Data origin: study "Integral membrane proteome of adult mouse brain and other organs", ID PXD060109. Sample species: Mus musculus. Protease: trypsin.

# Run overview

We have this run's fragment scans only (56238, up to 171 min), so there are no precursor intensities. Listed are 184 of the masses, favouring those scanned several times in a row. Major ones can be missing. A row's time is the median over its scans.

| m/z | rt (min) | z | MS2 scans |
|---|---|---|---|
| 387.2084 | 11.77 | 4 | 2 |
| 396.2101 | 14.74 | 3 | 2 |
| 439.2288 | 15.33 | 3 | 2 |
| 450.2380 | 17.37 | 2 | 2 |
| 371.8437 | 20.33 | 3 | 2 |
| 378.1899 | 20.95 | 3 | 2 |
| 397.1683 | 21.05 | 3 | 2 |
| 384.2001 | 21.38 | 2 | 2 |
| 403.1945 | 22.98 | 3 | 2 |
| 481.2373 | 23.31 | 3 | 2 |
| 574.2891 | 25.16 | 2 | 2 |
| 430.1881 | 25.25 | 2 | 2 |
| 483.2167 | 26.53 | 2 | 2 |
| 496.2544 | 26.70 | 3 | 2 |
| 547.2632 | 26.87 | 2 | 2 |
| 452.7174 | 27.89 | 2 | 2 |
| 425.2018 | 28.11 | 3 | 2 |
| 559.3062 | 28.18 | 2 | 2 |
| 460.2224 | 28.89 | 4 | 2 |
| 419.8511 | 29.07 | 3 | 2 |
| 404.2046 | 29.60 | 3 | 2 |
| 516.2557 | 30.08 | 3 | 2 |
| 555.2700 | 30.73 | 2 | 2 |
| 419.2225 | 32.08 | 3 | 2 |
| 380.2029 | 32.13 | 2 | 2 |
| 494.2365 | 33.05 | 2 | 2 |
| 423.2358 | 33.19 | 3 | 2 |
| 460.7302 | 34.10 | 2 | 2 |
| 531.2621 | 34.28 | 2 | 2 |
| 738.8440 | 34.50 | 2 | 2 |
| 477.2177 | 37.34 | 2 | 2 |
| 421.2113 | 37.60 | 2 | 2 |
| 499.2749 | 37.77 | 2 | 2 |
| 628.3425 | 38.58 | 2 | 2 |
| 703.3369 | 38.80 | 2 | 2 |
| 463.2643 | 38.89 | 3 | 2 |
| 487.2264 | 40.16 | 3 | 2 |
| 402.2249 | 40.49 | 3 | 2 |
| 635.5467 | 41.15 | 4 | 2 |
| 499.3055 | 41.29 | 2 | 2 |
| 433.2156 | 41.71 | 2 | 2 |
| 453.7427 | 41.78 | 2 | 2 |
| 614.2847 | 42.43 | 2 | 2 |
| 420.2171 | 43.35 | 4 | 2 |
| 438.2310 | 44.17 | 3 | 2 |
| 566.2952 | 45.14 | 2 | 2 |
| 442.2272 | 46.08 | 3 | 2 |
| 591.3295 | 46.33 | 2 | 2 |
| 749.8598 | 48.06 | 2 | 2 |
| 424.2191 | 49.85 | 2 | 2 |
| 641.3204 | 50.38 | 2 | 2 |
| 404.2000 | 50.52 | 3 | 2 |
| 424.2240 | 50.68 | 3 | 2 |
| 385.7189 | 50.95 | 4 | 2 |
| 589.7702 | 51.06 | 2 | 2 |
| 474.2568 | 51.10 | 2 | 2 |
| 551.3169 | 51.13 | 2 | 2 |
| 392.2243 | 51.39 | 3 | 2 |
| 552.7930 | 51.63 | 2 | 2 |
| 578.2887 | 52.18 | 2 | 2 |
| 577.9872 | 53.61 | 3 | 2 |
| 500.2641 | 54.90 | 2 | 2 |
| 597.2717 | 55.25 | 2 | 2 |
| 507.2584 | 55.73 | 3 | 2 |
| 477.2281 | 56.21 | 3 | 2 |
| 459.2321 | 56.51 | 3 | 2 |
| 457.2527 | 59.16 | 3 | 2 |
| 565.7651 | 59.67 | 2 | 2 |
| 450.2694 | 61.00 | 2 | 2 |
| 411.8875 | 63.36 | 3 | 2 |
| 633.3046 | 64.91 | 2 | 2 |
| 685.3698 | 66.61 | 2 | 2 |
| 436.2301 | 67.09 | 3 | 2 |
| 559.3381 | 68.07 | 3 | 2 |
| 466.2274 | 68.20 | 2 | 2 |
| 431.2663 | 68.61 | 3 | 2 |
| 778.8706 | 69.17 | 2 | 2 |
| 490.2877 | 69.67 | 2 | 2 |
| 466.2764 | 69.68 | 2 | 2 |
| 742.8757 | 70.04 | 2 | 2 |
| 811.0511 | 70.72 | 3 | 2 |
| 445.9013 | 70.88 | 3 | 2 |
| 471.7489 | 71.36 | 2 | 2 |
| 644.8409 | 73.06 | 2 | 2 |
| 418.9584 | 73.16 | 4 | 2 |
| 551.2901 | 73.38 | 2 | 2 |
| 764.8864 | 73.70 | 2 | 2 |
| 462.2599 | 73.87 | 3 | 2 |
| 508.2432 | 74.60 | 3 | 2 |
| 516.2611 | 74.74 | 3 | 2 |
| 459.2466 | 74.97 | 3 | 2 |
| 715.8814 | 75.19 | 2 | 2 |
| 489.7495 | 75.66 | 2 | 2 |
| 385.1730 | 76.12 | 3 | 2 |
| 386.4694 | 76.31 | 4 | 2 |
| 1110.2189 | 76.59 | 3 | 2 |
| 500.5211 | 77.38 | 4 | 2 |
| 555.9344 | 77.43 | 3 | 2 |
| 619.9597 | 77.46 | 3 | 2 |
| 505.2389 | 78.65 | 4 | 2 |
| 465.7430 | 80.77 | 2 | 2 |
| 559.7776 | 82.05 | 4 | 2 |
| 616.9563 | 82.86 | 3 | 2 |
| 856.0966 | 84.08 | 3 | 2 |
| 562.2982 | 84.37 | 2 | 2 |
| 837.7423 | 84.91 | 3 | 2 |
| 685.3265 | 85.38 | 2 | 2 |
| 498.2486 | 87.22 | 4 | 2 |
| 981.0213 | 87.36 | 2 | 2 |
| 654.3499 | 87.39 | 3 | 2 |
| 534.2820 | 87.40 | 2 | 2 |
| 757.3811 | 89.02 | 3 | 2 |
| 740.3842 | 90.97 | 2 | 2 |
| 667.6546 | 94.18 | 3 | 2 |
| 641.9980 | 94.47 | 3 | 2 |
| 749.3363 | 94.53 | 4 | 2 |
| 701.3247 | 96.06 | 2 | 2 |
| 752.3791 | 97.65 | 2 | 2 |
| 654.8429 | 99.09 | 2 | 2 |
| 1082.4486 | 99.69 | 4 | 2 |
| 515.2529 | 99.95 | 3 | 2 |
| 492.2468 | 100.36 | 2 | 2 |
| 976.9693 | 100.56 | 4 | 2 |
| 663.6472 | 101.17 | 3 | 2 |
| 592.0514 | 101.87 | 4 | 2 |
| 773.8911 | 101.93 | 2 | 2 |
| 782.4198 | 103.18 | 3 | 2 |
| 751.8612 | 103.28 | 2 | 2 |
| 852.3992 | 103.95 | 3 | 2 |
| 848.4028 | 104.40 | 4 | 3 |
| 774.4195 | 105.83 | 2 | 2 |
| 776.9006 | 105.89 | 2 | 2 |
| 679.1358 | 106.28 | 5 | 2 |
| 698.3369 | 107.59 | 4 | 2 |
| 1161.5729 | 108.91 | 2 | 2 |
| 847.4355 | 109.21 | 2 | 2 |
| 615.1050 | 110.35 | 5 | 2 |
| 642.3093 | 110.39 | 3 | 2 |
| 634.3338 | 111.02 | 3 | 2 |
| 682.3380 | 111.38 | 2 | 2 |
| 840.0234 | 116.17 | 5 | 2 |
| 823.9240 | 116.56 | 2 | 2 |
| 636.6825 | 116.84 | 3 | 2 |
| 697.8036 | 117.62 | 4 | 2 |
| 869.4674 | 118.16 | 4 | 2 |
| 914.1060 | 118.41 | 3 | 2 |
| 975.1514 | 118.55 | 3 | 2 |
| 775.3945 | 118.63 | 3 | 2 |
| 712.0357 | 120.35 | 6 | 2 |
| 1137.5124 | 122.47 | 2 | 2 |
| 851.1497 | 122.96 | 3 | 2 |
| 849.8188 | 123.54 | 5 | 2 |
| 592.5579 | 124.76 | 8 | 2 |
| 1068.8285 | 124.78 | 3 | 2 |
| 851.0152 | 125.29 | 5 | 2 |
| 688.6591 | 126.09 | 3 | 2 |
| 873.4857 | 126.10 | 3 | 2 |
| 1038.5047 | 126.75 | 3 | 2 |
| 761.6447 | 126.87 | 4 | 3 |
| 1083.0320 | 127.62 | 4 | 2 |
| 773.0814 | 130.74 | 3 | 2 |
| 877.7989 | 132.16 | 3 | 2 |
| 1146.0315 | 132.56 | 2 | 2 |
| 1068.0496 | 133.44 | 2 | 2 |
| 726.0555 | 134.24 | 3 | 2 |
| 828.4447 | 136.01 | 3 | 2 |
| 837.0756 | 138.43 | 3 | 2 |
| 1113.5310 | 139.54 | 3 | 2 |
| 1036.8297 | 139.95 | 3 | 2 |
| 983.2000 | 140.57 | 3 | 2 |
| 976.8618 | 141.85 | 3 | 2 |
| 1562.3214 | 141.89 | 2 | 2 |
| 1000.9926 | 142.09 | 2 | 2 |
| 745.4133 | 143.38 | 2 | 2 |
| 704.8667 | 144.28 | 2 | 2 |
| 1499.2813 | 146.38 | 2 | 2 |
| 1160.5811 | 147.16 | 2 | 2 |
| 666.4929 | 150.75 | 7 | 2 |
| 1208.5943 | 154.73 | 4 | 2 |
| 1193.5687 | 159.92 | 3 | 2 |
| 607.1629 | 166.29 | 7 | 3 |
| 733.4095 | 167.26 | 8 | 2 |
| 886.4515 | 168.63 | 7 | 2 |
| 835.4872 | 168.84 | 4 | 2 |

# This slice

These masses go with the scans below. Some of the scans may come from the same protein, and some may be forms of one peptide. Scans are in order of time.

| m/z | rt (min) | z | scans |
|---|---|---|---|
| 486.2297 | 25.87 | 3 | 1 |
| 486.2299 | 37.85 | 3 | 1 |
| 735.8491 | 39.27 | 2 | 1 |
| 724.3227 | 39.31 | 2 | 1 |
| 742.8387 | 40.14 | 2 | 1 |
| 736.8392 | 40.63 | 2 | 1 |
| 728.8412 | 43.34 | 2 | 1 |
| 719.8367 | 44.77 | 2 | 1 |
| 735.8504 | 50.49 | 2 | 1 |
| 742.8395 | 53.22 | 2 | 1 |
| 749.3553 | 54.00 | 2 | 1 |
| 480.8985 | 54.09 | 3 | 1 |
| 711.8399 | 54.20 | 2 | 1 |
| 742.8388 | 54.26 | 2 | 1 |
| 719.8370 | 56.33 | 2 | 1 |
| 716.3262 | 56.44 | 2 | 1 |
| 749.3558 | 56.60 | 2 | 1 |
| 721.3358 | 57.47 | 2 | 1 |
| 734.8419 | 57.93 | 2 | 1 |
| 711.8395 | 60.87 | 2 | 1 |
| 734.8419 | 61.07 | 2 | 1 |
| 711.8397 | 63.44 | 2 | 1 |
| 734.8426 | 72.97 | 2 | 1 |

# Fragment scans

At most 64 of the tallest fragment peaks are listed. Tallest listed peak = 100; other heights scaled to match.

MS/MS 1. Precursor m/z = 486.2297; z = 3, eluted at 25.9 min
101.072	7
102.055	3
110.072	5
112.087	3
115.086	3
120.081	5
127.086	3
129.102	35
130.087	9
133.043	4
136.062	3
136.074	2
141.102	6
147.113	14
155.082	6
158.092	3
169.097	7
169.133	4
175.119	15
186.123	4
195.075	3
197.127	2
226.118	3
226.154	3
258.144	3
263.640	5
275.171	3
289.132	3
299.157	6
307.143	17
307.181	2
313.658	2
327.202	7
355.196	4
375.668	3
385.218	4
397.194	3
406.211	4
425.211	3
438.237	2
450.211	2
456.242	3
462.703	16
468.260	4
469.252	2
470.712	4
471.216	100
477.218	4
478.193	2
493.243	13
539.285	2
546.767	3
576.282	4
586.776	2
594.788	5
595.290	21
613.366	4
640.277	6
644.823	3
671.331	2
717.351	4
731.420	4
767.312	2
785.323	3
Peak annotations: Imm-Q = 101.07, y1-18 = 129.10, y1-17 = 130.09, Imm-C(cam) = 133.04, y1 = 147.11, y2-18 = 289.13, y2 = 307.14, b4-18 = 355.20, y6-18(2+) = 375.67, y3 = 406.21, b5-18 = 456.24, y4 = 493.24, y5-64 = 576.28, y5 = 640.28, b7-18 = 671.33
Proposed peptide: TGTLTTNQM[+15.9949]SVC[+57.0215]K, very likely
From: Sarcoplasmic/endoplasmic reticulum calcium ATPase 1 (Atp2a1, Q8R429)

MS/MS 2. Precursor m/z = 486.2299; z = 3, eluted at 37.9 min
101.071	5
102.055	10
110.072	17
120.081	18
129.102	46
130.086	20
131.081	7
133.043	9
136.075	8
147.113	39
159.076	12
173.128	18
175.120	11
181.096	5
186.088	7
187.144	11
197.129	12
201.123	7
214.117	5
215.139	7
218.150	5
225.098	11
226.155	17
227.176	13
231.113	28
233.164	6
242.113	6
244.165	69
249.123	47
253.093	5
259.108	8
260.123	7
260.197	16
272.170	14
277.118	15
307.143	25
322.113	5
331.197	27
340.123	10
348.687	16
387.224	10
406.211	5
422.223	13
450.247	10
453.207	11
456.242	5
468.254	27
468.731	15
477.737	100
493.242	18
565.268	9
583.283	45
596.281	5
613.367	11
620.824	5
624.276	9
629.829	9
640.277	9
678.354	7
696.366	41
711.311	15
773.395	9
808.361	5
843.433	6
Same precursor as scan 1, but 12 min later. Recurring here: scan 1's y1, y2, y3, y4 and y5.
Peak annotations: Imm-Q = 101.07, y1-18 = 129.10, y1-17 = 130.09, a2 = 131.08, Imm-C(cam) = 133.04, y1 = 147.11, b2 = 159.08, b3-18 = 242.11, b3 = 260.12, y2 = 307.14, y3 = 406.21, b5-18 = 456.24, y4 = 493.24, y5 = 640.28
Proposed peptide: TGTLTTNQM[+15.9949]SVC[+57.0215]K, very likely
From: Sarcoplasmic/endoplasmic reticulum calcium ATPase 1 (Atp2a1, Q8R429)
Likely co-fragmented peptide: EFIDHSPK/2 at m/z 486.74, with y2 = 244.17, b2 = 277.12, y3 = 331.20, y4 = 468.25, y5 = 583.28, y6 = 696.37, y7 = 843.43

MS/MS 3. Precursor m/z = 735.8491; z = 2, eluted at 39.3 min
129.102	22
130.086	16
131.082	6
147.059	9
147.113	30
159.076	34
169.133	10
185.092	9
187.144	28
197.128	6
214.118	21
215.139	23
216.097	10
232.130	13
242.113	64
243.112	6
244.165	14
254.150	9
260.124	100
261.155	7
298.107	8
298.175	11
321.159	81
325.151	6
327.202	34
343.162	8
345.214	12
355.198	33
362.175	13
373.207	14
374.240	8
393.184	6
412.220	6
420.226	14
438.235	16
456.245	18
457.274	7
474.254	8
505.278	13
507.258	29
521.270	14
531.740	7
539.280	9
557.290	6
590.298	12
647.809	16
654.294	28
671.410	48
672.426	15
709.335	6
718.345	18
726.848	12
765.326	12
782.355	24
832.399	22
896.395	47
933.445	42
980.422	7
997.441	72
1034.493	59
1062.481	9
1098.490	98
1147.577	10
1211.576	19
Compared with scan 2, this peptide measures about 14.02 Da heavier. The peaks in common include that scan's b2, b3 and y1. Moved by the same mass: scan 2's y2 to 321.16, y3 to 420.23, y4 to 507.26, y5 to 654.29.
Peak annotations: y1-18 = 129.10, y1-17 = 130.09, a2 = 131.08, y1 = 147.11, b2 = 159.08, int(TL-28) = 187.14, int(TL-18) = 197.13, int(TL) = 215.14, int(TN) = 216.10, a3 = 232.13, b3-18 = 242.11, b3 = 260.12, y2 = 321.16, a4 = 345.21, b4-18 = 355.20, b4 = 373.21, y3 = 420.23, b5-18 = 456.25, b5 = 474.25, y4 = 507.26, b6-18 = 557.29, y5-64 = 590.30, y11-18(2+) = 647.81, y5 = 654.29, precursor-18(2+) = 726.85, y6-17 = 765.33, y6 = 782.36, y7-64 = 832.40, y7 = 896.40, y8-64 = 933.45, y8-17 = 980.42, y8 = 997.44, y9-64 = 1034.49, y9 = 1098.49, y10-64 = 1147.58, y10 = 1211.58
Proposed peptide: TGTLTTNQM[+15.9949]SVC[+71.0371]K, very likely
From: Sarcoplasmic/endoplasmic reticulum calcium ATPase 1 (Atp2a1, Q8R429)

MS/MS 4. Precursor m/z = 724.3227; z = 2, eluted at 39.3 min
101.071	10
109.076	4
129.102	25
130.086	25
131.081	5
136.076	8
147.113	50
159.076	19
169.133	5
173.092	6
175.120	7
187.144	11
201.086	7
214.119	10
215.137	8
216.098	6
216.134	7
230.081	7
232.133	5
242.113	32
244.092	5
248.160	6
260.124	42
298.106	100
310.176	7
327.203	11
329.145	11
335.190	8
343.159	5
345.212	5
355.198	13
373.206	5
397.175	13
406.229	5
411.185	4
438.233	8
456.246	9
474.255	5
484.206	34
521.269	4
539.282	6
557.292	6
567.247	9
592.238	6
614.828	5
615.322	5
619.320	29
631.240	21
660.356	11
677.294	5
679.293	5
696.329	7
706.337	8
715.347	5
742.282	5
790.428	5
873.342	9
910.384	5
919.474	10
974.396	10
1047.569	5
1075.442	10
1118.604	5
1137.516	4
Relative to scan 1, this peptide measures about 9.04 Da lighter. Shared peaks include scan 1's y1. Shifted by that mass: that scan's y2 to 298.11, y3 to 397.18, y4 to 484.21, y5 to 631.24.
Peak annotations: Imm-Q = 101.07, y1-18 = 129.10, y1-17 = 130.09, a2 = 131.08, y1 = 147.11, b2 = 159.08, int(TL-28) = 187.14, int(TL) = 215.14, int(TN) = 216.10, b3-18 = 242.11, b3 = 260.12, y2 = 298.11, a4 = 345.21, b4-18 = 355.20, b4 = 373.21, y3 = 397.18, b5-18 = 456.25, b5 = 474.26, y4 = 484.21, b6-18 = 557.29, y5-64 = 567.25, y5 = 631.24, y7 = 873.34, y8 = 974.40, y9 = 1075.44
Proposed peptide: TGTLTTNQM[+15.9949]SVC[+47.9847]K, very likely
From: Sarcoplasmic/endoplasmic reticulum calcium ATPase 1 (Atp2a1, Q8R429)

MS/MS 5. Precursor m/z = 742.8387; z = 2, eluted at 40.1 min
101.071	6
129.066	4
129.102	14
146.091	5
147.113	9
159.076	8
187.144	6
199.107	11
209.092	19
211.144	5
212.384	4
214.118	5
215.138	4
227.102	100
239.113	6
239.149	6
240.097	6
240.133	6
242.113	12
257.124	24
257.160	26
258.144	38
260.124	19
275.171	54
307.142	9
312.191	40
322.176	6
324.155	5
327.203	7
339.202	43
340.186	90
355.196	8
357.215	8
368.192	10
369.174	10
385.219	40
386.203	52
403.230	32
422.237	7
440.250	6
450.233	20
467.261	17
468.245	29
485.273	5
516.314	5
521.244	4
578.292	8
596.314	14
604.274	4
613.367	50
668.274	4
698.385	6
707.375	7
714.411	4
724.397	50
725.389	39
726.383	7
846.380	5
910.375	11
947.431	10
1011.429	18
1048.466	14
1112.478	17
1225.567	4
Peak annotations: Imm-Q = 101.07, y1-18 = 129.10, y1 = 147.11, b2 = 159.08, b3-18 = 242.11, b3 = 260.12, y2 = 307.14, b4-18 = 355.20, y4 = 521.24, y10-18(2+) = 604.27, y5 = 668.27, y7-64 = 846.38, y7 = 910.38, b9-17 = 947.43, y8 = 1011.43, y9-64 = 1048.47, y9 = 1112.48, y10 = 1225.57
Proposed peptide: TGTLTTNQM[+15.9949]S[+27.9949]VC[+57.0215]K, toss-up
From: Sarcoplasmic/endoplasmic reticulum calcium ATPase 1 (Atp2a1, Q8R429), if the peptide is right

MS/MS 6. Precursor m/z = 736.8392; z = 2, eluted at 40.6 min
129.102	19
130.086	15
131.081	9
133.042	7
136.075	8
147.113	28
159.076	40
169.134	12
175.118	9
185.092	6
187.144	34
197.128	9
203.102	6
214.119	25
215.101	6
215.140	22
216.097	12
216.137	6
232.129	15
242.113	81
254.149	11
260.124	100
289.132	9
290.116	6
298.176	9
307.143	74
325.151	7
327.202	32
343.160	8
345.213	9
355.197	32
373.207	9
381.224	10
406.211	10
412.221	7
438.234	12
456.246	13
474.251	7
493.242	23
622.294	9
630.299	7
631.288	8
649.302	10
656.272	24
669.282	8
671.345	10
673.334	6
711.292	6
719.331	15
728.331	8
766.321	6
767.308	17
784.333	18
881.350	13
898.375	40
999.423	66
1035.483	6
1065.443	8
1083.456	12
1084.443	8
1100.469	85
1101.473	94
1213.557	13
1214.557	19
Compared with scan 2, this peptide measures about 16.00 Da heavier. Shared peaks include that scan's b2, b3, y1, y2, y3 and y4. Shifted by that mass: scan 2's y5 to 656.27.
Peak annotations: y1-18 = 129.10, y1-17 = 130.09, a2 = 131.08, Imm-C(cam) = 133.04, y1 = 147.11, b2 = 159.08, int(TT-18) = 185.09, int(TL-28) = 187.14, int(TL-18) = 197.13, int(TT) = 203.10, int(TL) = 215.14, int(TN) = 216.10, a3 = 232.13, b3-18 = 242.11, b3 = 260.12, y2-18 = 289.13, y2-17 = 290.12, y2 = 307.14, a4 = 345.21, b4-18 = 355.20, b4 = 373.21, y3 = 406.21, b5-18 = 456.25, b5 = 474.25, y4 = 493.24, y5 = 656.27, precursor-17(2+) = 728.33, y6-18 = 766.32, y6-17 = 767.31, y6 = 784.33, y7-17 = 881.35, y7 = 898.38, y8 = 999.42, y9 = 1100.47, y9 M+1 = 1101.47, y10 = 1213.56, y10 M+1 = 1214.56
Proposed peptide: TGTLTTNQM[+31.9898]SVC[+57.0215]K, very likely
From: Sarcoplasmic/endoplasmic reticulum calcium ATPase 1 (Atp2a1, Q8R429)

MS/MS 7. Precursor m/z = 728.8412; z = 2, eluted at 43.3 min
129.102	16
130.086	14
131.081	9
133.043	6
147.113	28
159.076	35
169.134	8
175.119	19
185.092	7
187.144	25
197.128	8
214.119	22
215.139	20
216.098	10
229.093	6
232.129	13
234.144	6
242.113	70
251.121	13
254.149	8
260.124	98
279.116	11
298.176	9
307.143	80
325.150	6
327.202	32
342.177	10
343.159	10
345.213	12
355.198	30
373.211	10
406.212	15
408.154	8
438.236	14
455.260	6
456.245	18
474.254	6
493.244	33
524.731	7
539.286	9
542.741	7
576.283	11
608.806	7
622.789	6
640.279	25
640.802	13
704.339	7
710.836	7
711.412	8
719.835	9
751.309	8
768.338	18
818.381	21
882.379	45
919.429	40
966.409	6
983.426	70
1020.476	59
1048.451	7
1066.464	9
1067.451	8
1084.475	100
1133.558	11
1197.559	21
Same neutral mass as scan 2, in a different charge state, but 5 min later. Recurring here: scan 2's b2, b3, y1, y2, y3, y4 and y5.
Peak annotations: y1-18 = 129.10, y1-17 = 130.09, a2 = 131.08, Imm-C(cam) = 133.04, y1 = 147.11, b2 = 159.08, int(TL-28) = 187.14, int(TL-18) = 197.13, int(TL) = 215.14, int(TN) = 216.10, a3 = 232.13, b3-18 = 242.11, b3 = 260.12, y2 = 307.14, a4 = 345.21, b4-18 = 355.20, b4 = 373.21, y3 = 406.21, b5-18 = 456.25, b5 = 474.25, y4 = 493.24, y9(2+) = 542.74, y5-64 = 576.28, y5 = 640.28, y11-18(2+) = 640.80, y6-64 = 704.34, precursor-18(2+) = 719.84, y6-17 = 751.31, y6 = 768.34, y7-64 = 818.38, y7 = 882.38, y8-64 = 919.43, y8-17 = 966.41, y8 = 983.43, y9-64 = 1020.48, y9-18 = 1066.46, y9-17 = 1067.45, y9 = 1084.48, y10-64 = 1133.56, y10 = 1197.56
Proposed peptide: TGTLTTNQM[+15.9949]SVC[+57.0215]K, near certain
From: Sarcoplasmic/endoplasmic reticulum calcium ATPase 1 (Atp2a1, Q8R429)

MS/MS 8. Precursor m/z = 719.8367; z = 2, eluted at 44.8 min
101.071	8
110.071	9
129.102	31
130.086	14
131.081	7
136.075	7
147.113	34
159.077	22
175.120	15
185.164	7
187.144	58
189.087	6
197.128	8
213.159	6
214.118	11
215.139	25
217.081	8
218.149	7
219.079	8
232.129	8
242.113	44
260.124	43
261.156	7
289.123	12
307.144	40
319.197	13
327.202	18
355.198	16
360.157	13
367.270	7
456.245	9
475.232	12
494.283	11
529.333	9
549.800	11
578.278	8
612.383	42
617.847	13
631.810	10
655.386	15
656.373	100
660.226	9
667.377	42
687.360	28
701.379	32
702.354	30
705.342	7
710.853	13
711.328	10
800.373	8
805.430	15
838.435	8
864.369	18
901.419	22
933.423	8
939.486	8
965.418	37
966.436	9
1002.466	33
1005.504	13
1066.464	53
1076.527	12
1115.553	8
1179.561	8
Compared with scan 1, the neutral mass is about 18.01 Da lighter. The peaks in common include that scan's y1 and y2. Moved by the same mass: scan 1's y4 to 475.23.
Peak annotations: Imm-Q = 101.07, y1-18 = 129.10, y1-17 = 130.09, a2 = 131.08, y1 = 147.11, b2 = 159.08, a3 = 232.13, b3-18 = 242.11, b3 = 260.12, y2 = 307.14, b4-18 = 355.20, b5-18 = 456.25, y4 = 475.23, precursor-17(2+) = 711.33, b8-17 = 800.37, y7 = 864.37, y8-64 = 901.42, y8 = 965.42, y9-64 = 1002.47, y9 = 1066.46, y10-64 = 1115.55
Proposed peptide: TGTLTTNQM[+15.9949]S[-18.0106]VC[+57.0215]K, very likely
From: Sarcoplasmic/endoplasmic reticulum calcium ATPase 1 (Atp2a1, Q8R429)

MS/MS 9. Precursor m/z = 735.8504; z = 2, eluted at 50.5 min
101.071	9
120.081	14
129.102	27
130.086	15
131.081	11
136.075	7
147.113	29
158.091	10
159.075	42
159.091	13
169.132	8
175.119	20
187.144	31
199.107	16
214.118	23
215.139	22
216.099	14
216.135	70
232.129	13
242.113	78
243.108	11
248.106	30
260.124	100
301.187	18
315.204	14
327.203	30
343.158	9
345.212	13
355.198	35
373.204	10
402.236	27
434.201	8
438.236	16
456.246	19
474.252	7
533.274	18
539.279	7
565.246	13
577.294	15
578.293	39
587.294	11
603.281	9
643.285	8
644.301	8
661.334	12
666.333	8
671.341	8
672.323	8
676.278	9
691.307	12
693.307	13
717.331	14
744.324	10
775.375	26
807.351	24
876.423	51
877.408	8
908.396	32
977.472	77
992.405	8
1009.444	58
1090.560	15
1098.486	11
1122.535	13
Peak annotations: Imm-Q = 101.07, y1-18 = 129.10, y1-17 = 130.09, a2 = 131.08, y1 = 147.11, b2 = 159.08, a3 = 232.13, b3-18 = 242.11, b3 = 260.12, a4 = 345.21, b4-18 = 355.20, b4 = 373.20, b5-18 = 456.25, b5 = 474.25, b7-18 = 671.34, b7-17 = 672.32, y9 = 1098.49
Proposed peptide: TGTLTTNQM[+15.9949]SVC[+71.0371]K, long shot
From: Sarcoplasmic/endoplasmic reticulum calcium ATPase 1 (Atp2a1, Q8R429), if the peptide is right

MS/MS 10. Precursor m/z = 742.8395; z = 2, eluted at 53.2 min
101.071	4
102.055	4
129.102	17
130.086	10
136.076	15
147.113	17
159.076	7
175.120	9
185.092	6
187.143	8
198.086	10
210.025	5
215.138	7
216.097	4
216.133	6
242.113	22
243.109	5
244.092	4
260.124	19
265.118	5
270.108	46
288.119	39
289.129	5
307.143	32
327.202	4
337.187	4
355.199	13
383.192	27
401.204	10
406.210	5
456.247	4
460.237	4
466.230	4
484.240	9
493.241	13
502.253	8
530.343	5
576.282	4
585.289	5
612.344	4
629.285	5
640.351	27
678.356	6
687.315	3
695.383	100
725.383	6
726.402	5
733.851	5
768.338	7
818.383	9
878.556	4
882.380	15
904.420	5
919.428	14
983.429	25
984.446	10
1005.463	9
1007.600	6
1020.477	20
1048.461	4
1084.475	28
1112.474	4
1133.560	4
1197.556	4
Compared with scan 2, the neutral mass is about 28.00 Da heavier. Shared peaks include that scan's b2, y1, y2, y3 and y4. Shifted by that mass: scan 2's b3 to 288.12.
Peak annotations: Imm-Q = 101.07, y1-18 = 129.10, y1-17 = 130.09, y1 = 147.11, b2 = 159.08, int(LT-28) = 187.14, int(TN-18) = 198.09, int(LT) = 215.14, int(TN) = 216.10, int(NQ) = 243.11, a3 = 260.12, b3-18 = 270.11, b3 = 288.12, y2 = 307.14, b4-18 = 383.19, b4 = 401.20, y3 = 406.21, b5-18 = 484.24, y4 = 493.24, b5 = 502.25, y5-64 = 576.28, b6-18 = 585.29, y6 = 768.34, y7-64 = 818.38, y7 = 882.38, y8-64 = 919.43, y8 = 983.43, y9-64 = 1020.48, y9 = 1084.48, y10-64 = 1133.56, y10 = 1197.56
Proposed peptide: TGT[+27.9949]LTTNQM[+15.9949]SVC[+57.0215]K, toss-up; or [+27.9949]-TGTLTTNQM[+15.9949]SVC[+57.0215]K, long shot
Too few site-determining ions to place the modification firmly.
From: Sarcoplasmic/endoplasmic reticulum calcium ATPase 1 (Atp2a1, Q8R429)

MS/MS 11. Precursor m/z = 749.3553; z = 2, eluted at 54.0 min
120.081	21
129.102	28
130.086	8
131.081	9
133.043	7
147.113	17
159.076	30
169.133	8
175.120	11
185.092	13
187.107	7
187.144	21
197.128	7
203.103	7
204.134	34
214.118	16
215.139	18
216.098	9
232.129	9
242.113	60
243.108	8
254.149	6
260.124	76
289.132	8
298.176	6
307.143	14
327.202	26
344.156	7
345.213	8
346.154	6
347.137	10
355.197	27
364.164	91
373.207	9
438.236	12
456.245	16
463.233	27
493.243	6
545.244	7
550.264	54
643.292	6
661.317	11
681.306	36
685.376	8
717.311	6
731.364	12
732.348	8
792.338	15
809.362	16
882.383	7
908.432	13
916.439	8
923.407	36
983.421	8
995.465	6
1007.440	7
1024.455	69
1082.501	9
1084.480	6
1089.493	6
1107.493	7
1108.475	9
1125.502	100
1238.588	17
Against scan 6, this peptide measures about 25.03 Da heavier. The peaks in common include scan 6's b2, b3 and b4. Moved by the same mass: that scan's y5 to 681.31, y6 to 809.36, y7 to 923.41, y8 to 1024.46, y9 to 1125.50.
Peak annotations: a2 = 131.08, Imm-C(cam) = 133.04, b2 = 159.08, int(TT-18) = 185.09, y1-17 = 187.11, int(TL-28) = 187.14, int(TL-18) = 197.13, int(TT) = 203.10, y1 = 204.13, int(TL) = 215.14, int(TN) = 216.10, a3 = 232.13, b3-18 = 242.11, int(NQ) = 243.11, b3 = 260.12, int(TNQ) = 344.16, a4 = 345.21, y2-18 = 346.15, y2-17 = 347.14, b4-18 = 355.20, y2 = 364.16, b4 = 373.21, b5-18 = 456.25, y3 = 463.23, y4 = 550.26, y11-18(2+) = 661.32, y5 = 681.31, y6-17 = 792.34, y6 = 809.36, y7 = 923.41, y8 = 1024.46, y9-18 = 1107.49, y9-17 = 1108.48, y9 = 1125.50, y10 = 1238.59
Proposed peptide: TGTLTTNQMSVC[+57.0215]K[+57.0215], toss-up; or TGTLTTNQM[+57.0215]SVC[+57.0215]K, long shot
Too few site-determining ions to place the modification firmly.
From: Sarcoplasmic/endoplasmic reticulum calcium ATPase 1 (Atp2a1, Q8R429), if the peptide is right

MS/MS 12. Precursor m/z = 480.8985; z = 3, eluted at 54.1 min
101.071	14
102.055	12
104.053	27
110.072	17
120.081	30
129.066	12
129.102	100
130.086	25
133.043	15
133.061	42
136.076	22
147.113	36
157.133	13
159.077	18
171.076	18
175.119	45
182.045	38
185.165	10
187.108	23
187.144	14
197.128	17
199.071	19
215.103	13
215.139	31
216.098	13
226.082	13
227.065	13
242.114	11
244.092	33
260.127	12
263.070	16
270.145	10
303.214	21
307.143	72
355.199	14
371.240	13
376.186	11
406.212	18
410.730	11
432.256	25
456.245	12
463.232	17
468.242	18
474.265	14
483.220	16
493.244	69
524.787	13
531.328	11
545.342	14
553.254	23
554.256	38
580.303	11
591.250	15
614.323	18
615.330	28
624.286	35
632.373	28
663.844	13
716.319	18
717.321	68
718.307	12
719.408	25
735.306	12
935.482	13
Relative to scan 1, this peptide measures about 15.99 Da lighter. Shared peaks include that scan's y1, y2, y3 and y4. Moved by the same mass: that scan's y5 to 624.29.
Peak annotations: Imm-Q = 101.07, Imm-M = 104.05, y1-18 = 129.10, y1-17 = 130.09, Imm-C(cam) = 133.04, y1 = 147.11, b2 = 159.08, b3-18 = 242.11, b3 = 260.13, y2 = 307.14, b4-18 = 355.20, y3 = 406.21, b5-18 = 456.25, y4 = 493.24, y5 = 624.29
Proposed peptide: TGTLTTNQMSVC[+57.0215]K, near certain
From: Sarcoplasmic/endoplasmic reticulum calcium ATPase 1 (Atp2a1, Q8R429)

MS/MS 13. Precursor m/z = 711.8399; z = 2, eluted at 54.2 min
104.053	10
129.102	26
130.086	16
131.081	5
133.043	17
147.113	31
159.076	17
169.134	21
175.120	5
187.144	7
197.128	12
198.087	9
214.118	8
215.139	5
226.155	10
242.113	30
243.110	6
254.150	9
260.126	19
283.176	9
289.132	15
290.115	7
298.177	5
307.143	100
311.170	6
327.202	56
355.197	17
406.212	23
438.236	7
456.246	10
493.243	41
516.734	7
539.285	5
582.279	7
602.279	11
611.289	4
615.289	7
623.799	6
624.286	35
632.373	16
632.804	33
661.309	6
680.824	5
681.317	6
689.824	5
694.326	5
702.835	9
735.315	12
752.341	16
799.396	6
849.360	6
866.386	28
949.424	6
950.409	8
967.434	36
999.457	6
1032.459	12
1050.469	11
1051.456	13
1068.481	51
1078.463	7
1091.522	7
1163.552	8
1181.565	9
Peak annotations: Imm-M = 104.05, y1-18 = 129.10, y1-17 = 130.09, a2 = 131.08, Imm-C(cam) = 133.04, y1 = 147.11, b2 = 159.08, int(LT[-18.0106]-28) = 169.13, int(TL-28) = 187.14, int(LT[-18.0106]) = 197.13, int(TL) = 215.14, b3-18 = 242.11, int(NQ) = 243.11, b3 = 260.13, y2-18 = 289.13, y2-17 = 290.12, int(TLT[-18.0106]) = 298.18, y2 = 307.14, b4-18 = 355.20, y3 = 406.21, b5-18 = 438.24, b5 = 456.25, y4 = 493.24, y9-18(2+) = 516.73, b6-18 = 539.29, y10(2+) = 582.28, y11-18(2+) = 623.80, y5 = 624.29, y11(2+) = 632.80, y12(2+) = 661.31, precursor-18(2+) = 702.84, y6-17 = 735.32, y6 = 752.34, b8 = 799.40, y7-17 = 849.36, y7 = 866.39, y8-18 = 949.42, y8-17 = 950.41, y8 = 967.43, b10-18 = 999.46, y9-18 = 1032.46, y9 = 1050.47, y10 = 1163.55
Proposed peptide: TGTLT[-18.0106]TNQMSVC[+57.0215]K, toss-up; or TGT[-18.0106]LTTNQMSVC[+57.0215]K, long shot
Too few site-determining ions to place the modification firmly.
From: Sarcoplasmic/endoplasmic reticulum calcium ATPase 1 (Atp2a1, Q8R429), if the peptide is right

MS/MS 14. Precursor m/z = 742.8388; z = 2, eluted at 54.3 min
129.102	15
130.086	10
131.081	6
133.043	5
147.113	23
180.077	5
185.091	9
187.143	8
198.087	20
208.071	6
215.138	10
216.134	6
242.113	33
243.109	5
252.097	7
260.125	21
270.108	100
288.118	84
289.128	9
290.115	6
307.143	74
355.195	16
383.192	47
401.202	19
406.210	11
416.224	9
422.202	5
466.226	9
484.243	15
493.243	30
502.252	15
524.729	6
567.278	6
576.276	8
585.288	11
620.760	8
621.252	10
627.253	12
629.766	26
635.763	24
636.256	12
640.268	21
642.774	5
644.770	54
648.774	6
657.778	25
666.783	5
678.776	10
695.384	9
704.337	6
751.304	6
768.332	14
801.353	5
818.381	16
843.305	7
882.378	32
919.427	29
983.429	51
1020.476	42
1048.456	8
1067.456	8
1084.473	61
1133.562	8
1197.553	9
Compared with scan 2, this peptide measures about 28.00 Da heavier. Shared peaks include scan 2's y1, y2, y3 and y4. Moved by the same mass: scan 2's b3 to 288.12.
Peak annotations: y1-18 = 129.10, y1-17 = 130.09, Imm-C(cam) = 133.04, y1 = 147.11, int(TL-28) = 187.14, int(TL) = 215.14, int(NQ) = 243.11, a3 = 260.13, b3-18 = 270.11, b3 = 288.12, y2-17 = 290.12, y2 = 307.14, b4-18 = 383.19, b4 = 401.20, y3 = 406.21, b5-18 = 484.24, y4 = 493.24, b5 = 502.25, y5-64 = 576.28, b6-18 = 585.29, y6-64 = 704.34, y6-17 = 751.30, y6 = 768.33, y7-64 = 818.38, y7 = 882.38, y8-64 = 919.43, y8 = 983.43, y9-64 = 1020.48, y9-17 = 1067.46, y9 = 1084.47, y10-64 = 1133.56, y10 = 1197.55
Proposed peptide: [+27.9949]-TGTLTTNQM[+15.9949]SVC[+57.0215]K, very likely
From: Sarcoplasmic/endoplasmic reticulum calcium ATPase 1 (Atp2a1, Q8R429)

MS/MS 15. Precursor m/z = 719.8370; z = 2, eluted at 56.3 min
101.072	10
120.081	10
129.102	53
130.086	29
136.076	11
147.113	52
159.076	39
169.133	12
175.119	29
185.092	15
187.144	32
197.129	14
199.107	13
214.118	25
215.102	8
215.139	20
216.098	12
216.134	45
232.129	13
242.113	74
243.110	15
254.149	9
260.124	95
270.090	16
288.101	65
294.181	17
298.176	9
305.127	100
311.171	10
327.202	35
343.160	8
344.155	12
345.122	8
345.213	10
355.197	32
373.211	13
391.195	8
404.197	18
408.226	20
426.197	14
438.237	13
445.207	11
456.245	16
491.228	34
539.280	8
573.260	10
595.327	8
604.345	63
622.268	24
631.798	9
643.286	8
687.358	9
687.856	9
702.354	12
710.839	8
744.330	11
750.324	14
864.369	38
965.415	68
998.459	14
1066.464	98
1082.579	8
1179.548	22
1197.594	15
Same precursor as scan 8, but 12 min later. Shared peaks include scan 8's b2, b3, y1, y7, y8 and y9.
Peak annotations: Imm-Q = 101.07, y1-18 = 129.10, y1-17 = 130.09, y1 = 147.11, b2 = 159.08, int(TL-28) = 187.14, int(TL-18) = 197.13, int(TL) = 215.14, int(TN) = 216.10, a3 = 232.13, b3-18 = 242.11, int(NQ) = 243.11, b3 = 260.12, int(TNQ) = 344.16, int(QM[+15.9949]S[-18.0106]) = 345.12, a4 = 345.21, b4-18 = 355.20, b4 = 373.21, int(TTNQ) = 445.21, b5-18 = 456.25, y5 = 622.27, y11-18(2+) = 631.80, y6 = 750.32, y7 = 864.37, y8 = 965.42, y9 = 1066.46, y10 = 1179.55
Proposed peptide: TGTLTTNQM[+15.9949]S[-18.0106]VC[+57.0215]K, very likely
From: Sarcoplasmic/endoplasmic reticulum calcium ATPase 1 (Atp2a1, Q8R429)

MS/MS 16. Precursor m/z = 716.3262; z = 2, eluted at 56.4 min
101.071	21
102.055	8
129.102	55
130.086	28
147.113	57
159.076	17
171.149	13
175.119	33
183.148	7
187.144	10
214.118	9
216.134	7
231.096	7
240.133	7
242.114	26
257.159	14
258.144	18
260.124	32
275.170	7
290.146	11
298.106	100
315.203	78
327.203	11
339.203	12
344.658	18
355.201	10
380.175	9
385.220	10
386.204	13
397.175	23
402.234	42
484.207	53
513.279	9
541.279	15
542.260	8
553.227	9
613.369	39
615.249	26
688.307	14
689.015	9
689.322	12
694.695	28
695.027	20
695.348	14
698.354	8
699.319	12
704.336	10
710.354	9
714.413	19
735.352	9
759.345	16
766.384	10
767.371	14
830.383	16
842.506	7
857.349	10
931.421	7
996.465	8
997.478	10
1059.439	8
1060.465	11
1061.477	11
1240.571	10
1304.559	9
Relative to scan 12, the neutral mass is about 9.04 Da lighter. Shared peaks include scan 12's b2, b3 and y1. Shifted by that mass: that scan's y2 to 298.11, y3 to 397.18, y4 to 484.21, y5 to 615.25.
Peak annotations: Imm-Q = 101.07, y1-18 = 129.10, y1-17 = 130.09, y1 = 147.11, b2 = 159.08, b3-18 = 242.11, b3 = 260.12, y2 = 298.11, b4-18 = 355.20, y3 = 397.18, y4 = 484.21, y5 = 615.25, y7 = 857.35, b9-17 = 931.42, y9 = 1059.44
Proposed peptide: TGTLTTNQMSVC[+47.9847]K, very likely
From: Sarcoplasmic/endoplasmic reticulum calcium ATPase 1 (Atp2a1, Q8R429)

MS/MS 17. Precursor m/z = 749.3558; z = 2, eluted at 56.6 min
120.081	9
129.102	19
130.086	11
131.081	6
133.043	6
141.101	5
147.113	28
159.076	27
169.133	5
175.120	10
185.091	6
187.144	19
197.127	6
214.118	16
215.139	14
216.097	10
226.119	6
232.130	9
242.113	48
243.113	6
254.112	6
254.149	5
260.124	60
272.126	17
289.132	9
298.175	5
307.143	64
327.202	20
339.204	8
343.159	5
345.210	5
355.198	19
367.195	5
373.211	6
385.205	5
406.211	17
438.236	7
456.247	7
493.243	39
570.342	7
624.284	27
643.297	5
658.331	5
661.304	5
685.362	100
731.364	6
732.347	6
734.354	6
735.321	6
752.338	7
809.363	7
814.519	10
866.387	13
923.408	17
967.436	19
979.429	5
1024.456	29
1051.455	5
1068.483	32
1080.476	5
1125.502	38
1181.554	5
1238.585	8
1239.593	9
Peak annotations: no ion series assigned
Proposed peptide: no reliable match

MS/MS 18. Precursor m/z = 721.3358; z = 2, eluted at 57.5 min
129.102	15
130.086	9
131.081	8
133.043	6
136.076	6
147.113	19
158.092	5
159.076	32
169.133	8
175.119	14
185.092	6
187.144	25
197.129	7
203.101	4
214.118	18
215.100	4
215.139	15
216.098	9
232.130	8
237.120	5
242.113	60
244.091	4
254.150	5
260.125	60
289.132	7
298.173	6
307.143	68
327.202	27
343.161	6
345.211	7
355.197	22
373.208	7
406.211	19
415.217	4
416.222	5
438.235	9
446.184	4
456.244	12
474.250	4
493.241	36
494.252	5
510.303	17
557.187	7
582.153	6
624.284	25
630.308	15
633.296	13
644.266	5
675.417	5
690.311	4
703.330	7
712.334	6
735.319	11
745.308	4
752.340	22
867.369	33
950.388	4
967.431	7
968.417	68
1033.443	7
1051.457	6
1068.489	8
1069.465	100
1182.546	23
Relative to scan 12, the neutral mass is about 0.98 Da heavier. Recurring here: that scan's b2, b3, y1, y2, y3, y4 and y5.
Peak annotations: y1-18 = 129.10, y1-17 = 130.09, a2 = 131.08, Imm-C(cam) = 133.04, y1 = 147.11, b2 = 159.08, int(TT-18) = 185.09, int(TL-28) = 187.14, int(TL-18) = 197.13, int(TT) = 203.10, int(TL) = 215.14, int(N[+0.9840]Q-28) = 216.10, a3 = 232.13, b3-18 = 242.11, int(N[+0.9840]Q) = 244.09, b3 = 260.13, y2-18 = 289.13, y2 = 307.14, a4 = 345.21, b4-18 = 355.20, b4 = 373.21, y3 = 406.21, b5-18 = 456.24, y4 = 493.24, y5 = 624.28, y11-18(2+) = 633.30, precursor-18(2+) = 712.33, y6-17 = 735.32, y6 = 752.34, y7 = 867.37, y8 = 968.42, y9-18 = 1051.46, y9 = 1069.47, y10 = 1182.55
Proposed peptide: TGTLTTN[+0.9840]QMSVC[+57.0215]K, near certain
From: Sarcoplasmic/endoplasmic reticulum calcium ATPase 1 (Atp2a1, Q8R429)

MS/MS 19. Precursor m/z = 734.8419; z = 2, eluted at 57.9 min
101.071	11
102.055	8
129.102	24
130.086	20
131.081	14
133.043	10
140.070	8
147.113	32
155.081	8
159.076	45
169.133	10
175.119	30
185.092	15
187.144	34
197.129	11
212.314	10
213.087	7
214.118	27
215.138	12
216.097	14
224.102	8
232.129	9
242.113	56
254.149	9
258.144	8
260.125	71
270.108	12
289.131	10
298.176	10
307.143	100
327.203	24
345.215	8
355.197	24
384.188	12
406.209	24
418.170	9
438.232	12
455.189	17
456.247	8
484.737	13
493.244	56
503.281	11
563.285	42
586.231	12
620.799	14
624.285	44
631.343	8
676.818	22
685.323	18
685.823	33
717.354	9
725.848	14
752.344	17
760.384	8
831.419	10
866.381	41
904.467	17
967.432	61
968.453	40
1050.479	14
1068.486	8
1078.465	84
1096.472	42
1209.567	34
Relative to scan 14, this peptide measures about 15.99 Da lighter. The peaks in common include that scan's y1, y2, y3 and y4. Shifted by that mass: scan 14's y6 to 752.34, y7 to 866.38, y8 to 967.43.
Peak annotations: Imm-Q = 101.07, y1-18 = 129.10, y1-17 = 130.09, a2 = 131.08, Imm-C(cam) = 133.04, y1 = 147.11, b2 = 159.08, int(TL-28) = 187.14, int(TL-18) = 197.13, int(TL) = 215.14, int(TN) = 216.10, a3 = 232.13, b3-18 = 242.11, b3 = 260.13, y2-18 = 289.13, y2 = 307.14, b4-18 = 355.20, y3 = 406.21, y4 = 493.24, y5 = 624.29, y6 = 752.34, y7 = 866.38, y8 = 967.43, y9-18 = 1078.47, y9 = 1096.47, y10 = 1209.57
Proposed peptide: TGTLT[+27.9949]TNQMSVC[+57.0215]K, very likely
From: Sarcoplasmic/endoplasmic reticulum calcium ATPase 1 (Atp2a1, Q8R429)

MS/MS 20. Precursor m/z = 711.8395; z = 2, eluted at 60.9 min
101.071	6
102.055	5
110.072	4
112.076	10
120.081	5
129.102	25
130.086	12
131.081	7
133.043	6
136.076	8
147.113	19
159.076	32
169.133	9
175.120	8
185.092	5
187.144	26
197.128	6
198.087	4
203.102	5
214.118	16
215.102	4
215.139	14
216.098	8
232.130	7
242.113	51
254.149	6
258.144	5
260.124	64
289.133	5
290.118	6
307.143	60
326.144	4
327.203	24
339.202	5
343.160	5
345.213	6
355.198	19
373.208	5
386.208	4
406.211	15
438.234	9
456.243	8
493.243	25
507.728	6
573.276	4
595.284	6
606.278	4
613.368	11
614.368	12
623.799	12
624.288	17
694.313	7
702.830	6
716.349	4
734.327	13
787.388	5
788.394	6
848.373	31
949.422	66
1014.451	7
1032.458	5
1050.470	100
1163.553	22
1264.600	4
Peak annotations: no ion series assigned
Proposed peptide: unknown

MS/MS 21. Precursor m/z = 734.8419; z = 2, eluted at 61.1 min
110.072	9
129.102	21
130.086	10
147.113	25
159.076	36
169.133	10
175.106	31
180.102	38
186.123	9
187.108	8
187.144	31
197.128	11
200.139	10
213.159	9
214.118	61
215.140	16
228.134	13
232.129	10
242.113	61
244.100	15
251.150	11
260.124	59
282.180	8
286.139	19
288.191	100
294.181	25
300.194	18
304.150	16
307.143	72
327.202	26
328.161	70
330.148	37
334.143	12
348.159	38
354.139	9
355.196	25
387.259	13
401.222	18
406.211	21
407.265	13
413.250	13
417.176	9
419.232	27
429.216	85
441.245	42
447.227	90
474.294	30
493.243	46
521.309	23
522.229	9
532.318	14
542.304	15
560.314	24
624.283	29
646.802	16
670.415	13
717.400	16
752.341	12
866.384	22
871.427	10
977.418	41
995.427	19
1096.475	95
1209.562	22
Same precursor as scan 19, but 3 min later. A modification may sit on another residue here, which would move the fragments between the two sites. Shared peaks include that scan's y2, y3, y4, y5, y6, y7, y9 and y10.
Peak annotations: y1-18 = 129.10, y1-17 = 130.09, y1 = 147.11, b2 = 159.08, a3 = 232.13, b3-18 = 242.11, b3 = 260.12, y2 = 307.14, b4-18 = 355.20, y3 = 406.21, y4 = 493.24, y5 = 624.28, y11-18(2+) = 646.80, y6 = 752.34, y7 = 866.38, y8-18 = 977.42, y8 = 995.43, y9 = 1096.48, y10 = 1209.56
Proposed peptide: TGTLTT[+27.9949]NQMSVC[+57.0215]K, very likely
From: Sarcoplasmic/endoplasmic reticulum calcium ATPase 1 (Atp2a1, Q8R429)

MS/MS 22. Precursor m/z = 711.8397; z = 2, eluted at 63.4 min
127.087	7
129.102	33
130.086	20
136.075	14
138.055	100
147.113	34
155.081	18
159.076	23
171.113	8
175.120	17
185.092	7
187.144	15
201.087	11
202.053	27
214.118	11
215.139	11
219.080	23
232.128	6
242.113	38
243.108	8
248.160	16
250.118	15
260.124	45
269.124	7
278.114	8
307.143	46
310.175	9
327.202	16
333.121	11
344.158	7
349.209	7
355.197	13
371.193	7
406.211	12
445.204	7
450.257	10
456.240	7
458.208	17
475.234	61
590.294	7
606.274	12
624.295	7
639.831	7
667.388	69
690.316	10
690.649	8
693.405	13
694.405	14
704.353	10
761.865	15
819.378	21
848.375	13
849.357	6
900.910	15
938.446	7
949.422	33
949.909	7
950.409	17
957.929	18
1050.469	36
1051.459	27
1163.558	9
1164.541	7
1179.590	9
Relative to scan 8, this peptide measures about 15.99 Da lighter. Recurring here: scan 8's b2, b3, y1, y2 and y4. Shifted by that mass: scan 8's y7 to 848.38, y8 to 949.42, y9 to 1050.47.
Peak annotations: y1-18 = 129.10, y1-17 = 130.09, y1 = 147.11, b2 = 159.08, a3 = 232.13, b3-18 = 242.11, b3 = 260.12, y2 = 307.14, int(TNQ) = 344.16, b4-18 = 355.20, y3 = 406.21, int(TTNQ) = 445.20, y4-17 = 458.21, y4 = 475.23, y5 = 606.27, y11-17(2+) = 624.30, y7 = 848.38, y8 = 949.42, y9 = 1050.47, y10 = 1163.56
Proposed peptide: TGTLTTNQMS[-18.0106]VC[+57.0215]K, very likely
From: Sarcoplasmic/endoplasmic reticulum calcium ATPase 1 (Atp2a1, Q8R429)

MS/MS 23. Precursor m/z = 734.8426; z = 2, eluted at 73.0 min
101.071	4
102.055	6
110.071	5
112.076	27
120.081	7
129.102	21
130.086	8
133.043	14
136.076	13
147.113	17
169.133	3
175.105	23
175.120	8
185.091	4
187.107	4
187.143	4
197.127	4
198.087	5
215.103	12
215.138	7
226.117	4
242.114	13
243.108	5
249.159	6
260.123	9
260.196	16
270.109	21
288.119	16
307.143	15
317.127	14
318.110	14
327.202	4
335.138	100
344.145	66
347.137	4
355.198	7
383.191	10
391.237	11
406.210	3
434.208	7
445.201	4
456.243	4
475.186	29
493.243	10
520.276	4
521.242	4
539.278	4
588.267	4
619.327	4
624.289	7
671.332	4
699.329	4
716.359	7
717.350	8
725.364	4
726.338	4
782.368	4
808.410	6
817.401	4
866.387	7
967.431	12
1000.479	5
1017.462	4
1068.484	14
Same precursor as scan 19, but 15 min later. A modification may sit on another residue here, which would move the fragments between the two sites. The peaks in common include that scan's y1, y2, y3, y4, y5, y7 and y8.
Peak annotations: Imm-Q = 101.07, a1 = 102.06, y1-18 = 129.10, y1-17 = 130.09, Imm-C(cam) = 133.04, y1 = 147.11, a3 = 260.12, b3-18 = 270.11, b3 = 288.12, y2 = 307.14, int(QMS) = 347.14, b4-18 = 383.19, y3 = 406.21, int(TTNQ) = 445.20, y4 = 493.24, y5 = 624.29, b7-18 = 699.33, b7 = 717.35, precursor-17(2+) = 726.34, y7 = 866.39, y8 = 967.43, y9 = 1068.48
Proposed peptide: [+27.9949]-TGTLTTNQMSVC[+57.0215]K, likely; or TGT[+27.9949]LTTNQMSVC[+57.0215]K, long shot
Too few site-determining ions to place the modification firmly.
From: Sarcoplasmic/endoplasmic reticulum calcium ATPase 1 (Atp2a1, Q8R429)

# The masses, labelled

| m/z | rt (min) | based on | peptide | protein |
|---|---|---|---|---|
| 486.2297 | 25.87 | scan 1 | TGTLTTNQM[+15.9949]SVC[+57.0215]K | Atp2a1 |
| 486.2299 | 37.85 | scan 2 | TGTLTTNQM[+15.9949]SVC[+57.0215]K | Atp2a1 |
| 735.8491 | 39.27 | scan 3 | TGTLTTNQM[+15.9949]SVC[+71.0371]K | Atp2a1 |
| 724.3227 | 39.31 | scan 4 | TGTLTTNQM[+15.9949]SVC[+47.9847]K | Atp2a1 |
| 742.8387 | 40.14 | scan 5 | TGTLTTNQM[+15.9949]S[+27.9949]VC[+57.0215]K (only a guess) | Atp2a1, if the peptide is right |
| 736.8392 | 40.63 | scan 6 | TGTLTTNQM[+31.9898]SVC[+57.0215]K | Atp2a1 |
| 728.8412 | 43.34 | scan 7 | TGTLTTNQM[+15.9949]SVC[+57.0215]K | Atp2a1 |
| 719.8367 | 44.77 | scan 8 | TGTLTTNQM[+15.9949]S[-18.0106]VC[+57.0215]K | Atp2a1 |
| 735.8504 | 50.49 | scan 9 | TGTLTTNQM[+15.9949]SVC[+71.0371]K (only a guess) | Atp2a1, if the peptide is right |
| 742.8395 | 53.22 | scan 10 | TGT[+27.9949]LTTNQM[+15.9949]SVC[+57.0215]K (site uncertain) | Atp2a1 |
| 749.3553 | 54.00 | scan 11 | TGTLTTNQMSVC[+57.0215]K[+57.0215] (uncertain) | Atp2a1, if the peptide is right |
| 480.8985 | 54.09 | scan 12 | TGTLTTNQMSVC[+57.0215]K | Atp2a1 |
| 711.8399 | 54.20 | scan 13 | TGTLT[-18.0106]TNQMSVC[+57.0215]K (only a guess) | Atp2a1, if the peptide is right |
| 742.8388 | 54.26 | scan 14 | [+27.9949]-TGTLTTNQM[+15.9949]SVC[+57.0215]K | Atp2a1 |
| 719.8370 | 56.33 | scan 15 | TGTLTTNQM[+15.9949]S[-18.0106]VC[+57.0215]K | Atp2a1 |
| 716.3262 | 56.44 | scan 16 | TGTLTTNQMSVC[+47.9847]K | Atp2a1 |
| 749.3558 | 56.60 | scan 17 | unassigned | - |
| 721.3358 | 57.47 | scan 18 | TGTLTTN[+0.9840]QMSVC[+57.0215]K | Atp2a1 |
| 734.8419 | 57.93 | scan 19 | TGTLT[+27.9949]TNQMSVC[+57.0215]K | Atp2a1 |
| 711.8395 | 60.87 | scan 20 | unassigned | - |
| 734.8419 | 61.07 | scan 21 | TGTLTT[+27.9949]NQMSVC[+57.0215]K | Atp2a1 |
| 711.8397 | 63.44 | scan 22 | TGTLTTNQMS[-18.0106]VC[+57.0215]K | Atp2a1 |
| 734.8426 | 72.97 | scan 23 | [+27.9949]-TGTLTTNQMSVC[+57.0215]K (site uncertain) | Atp2a1 |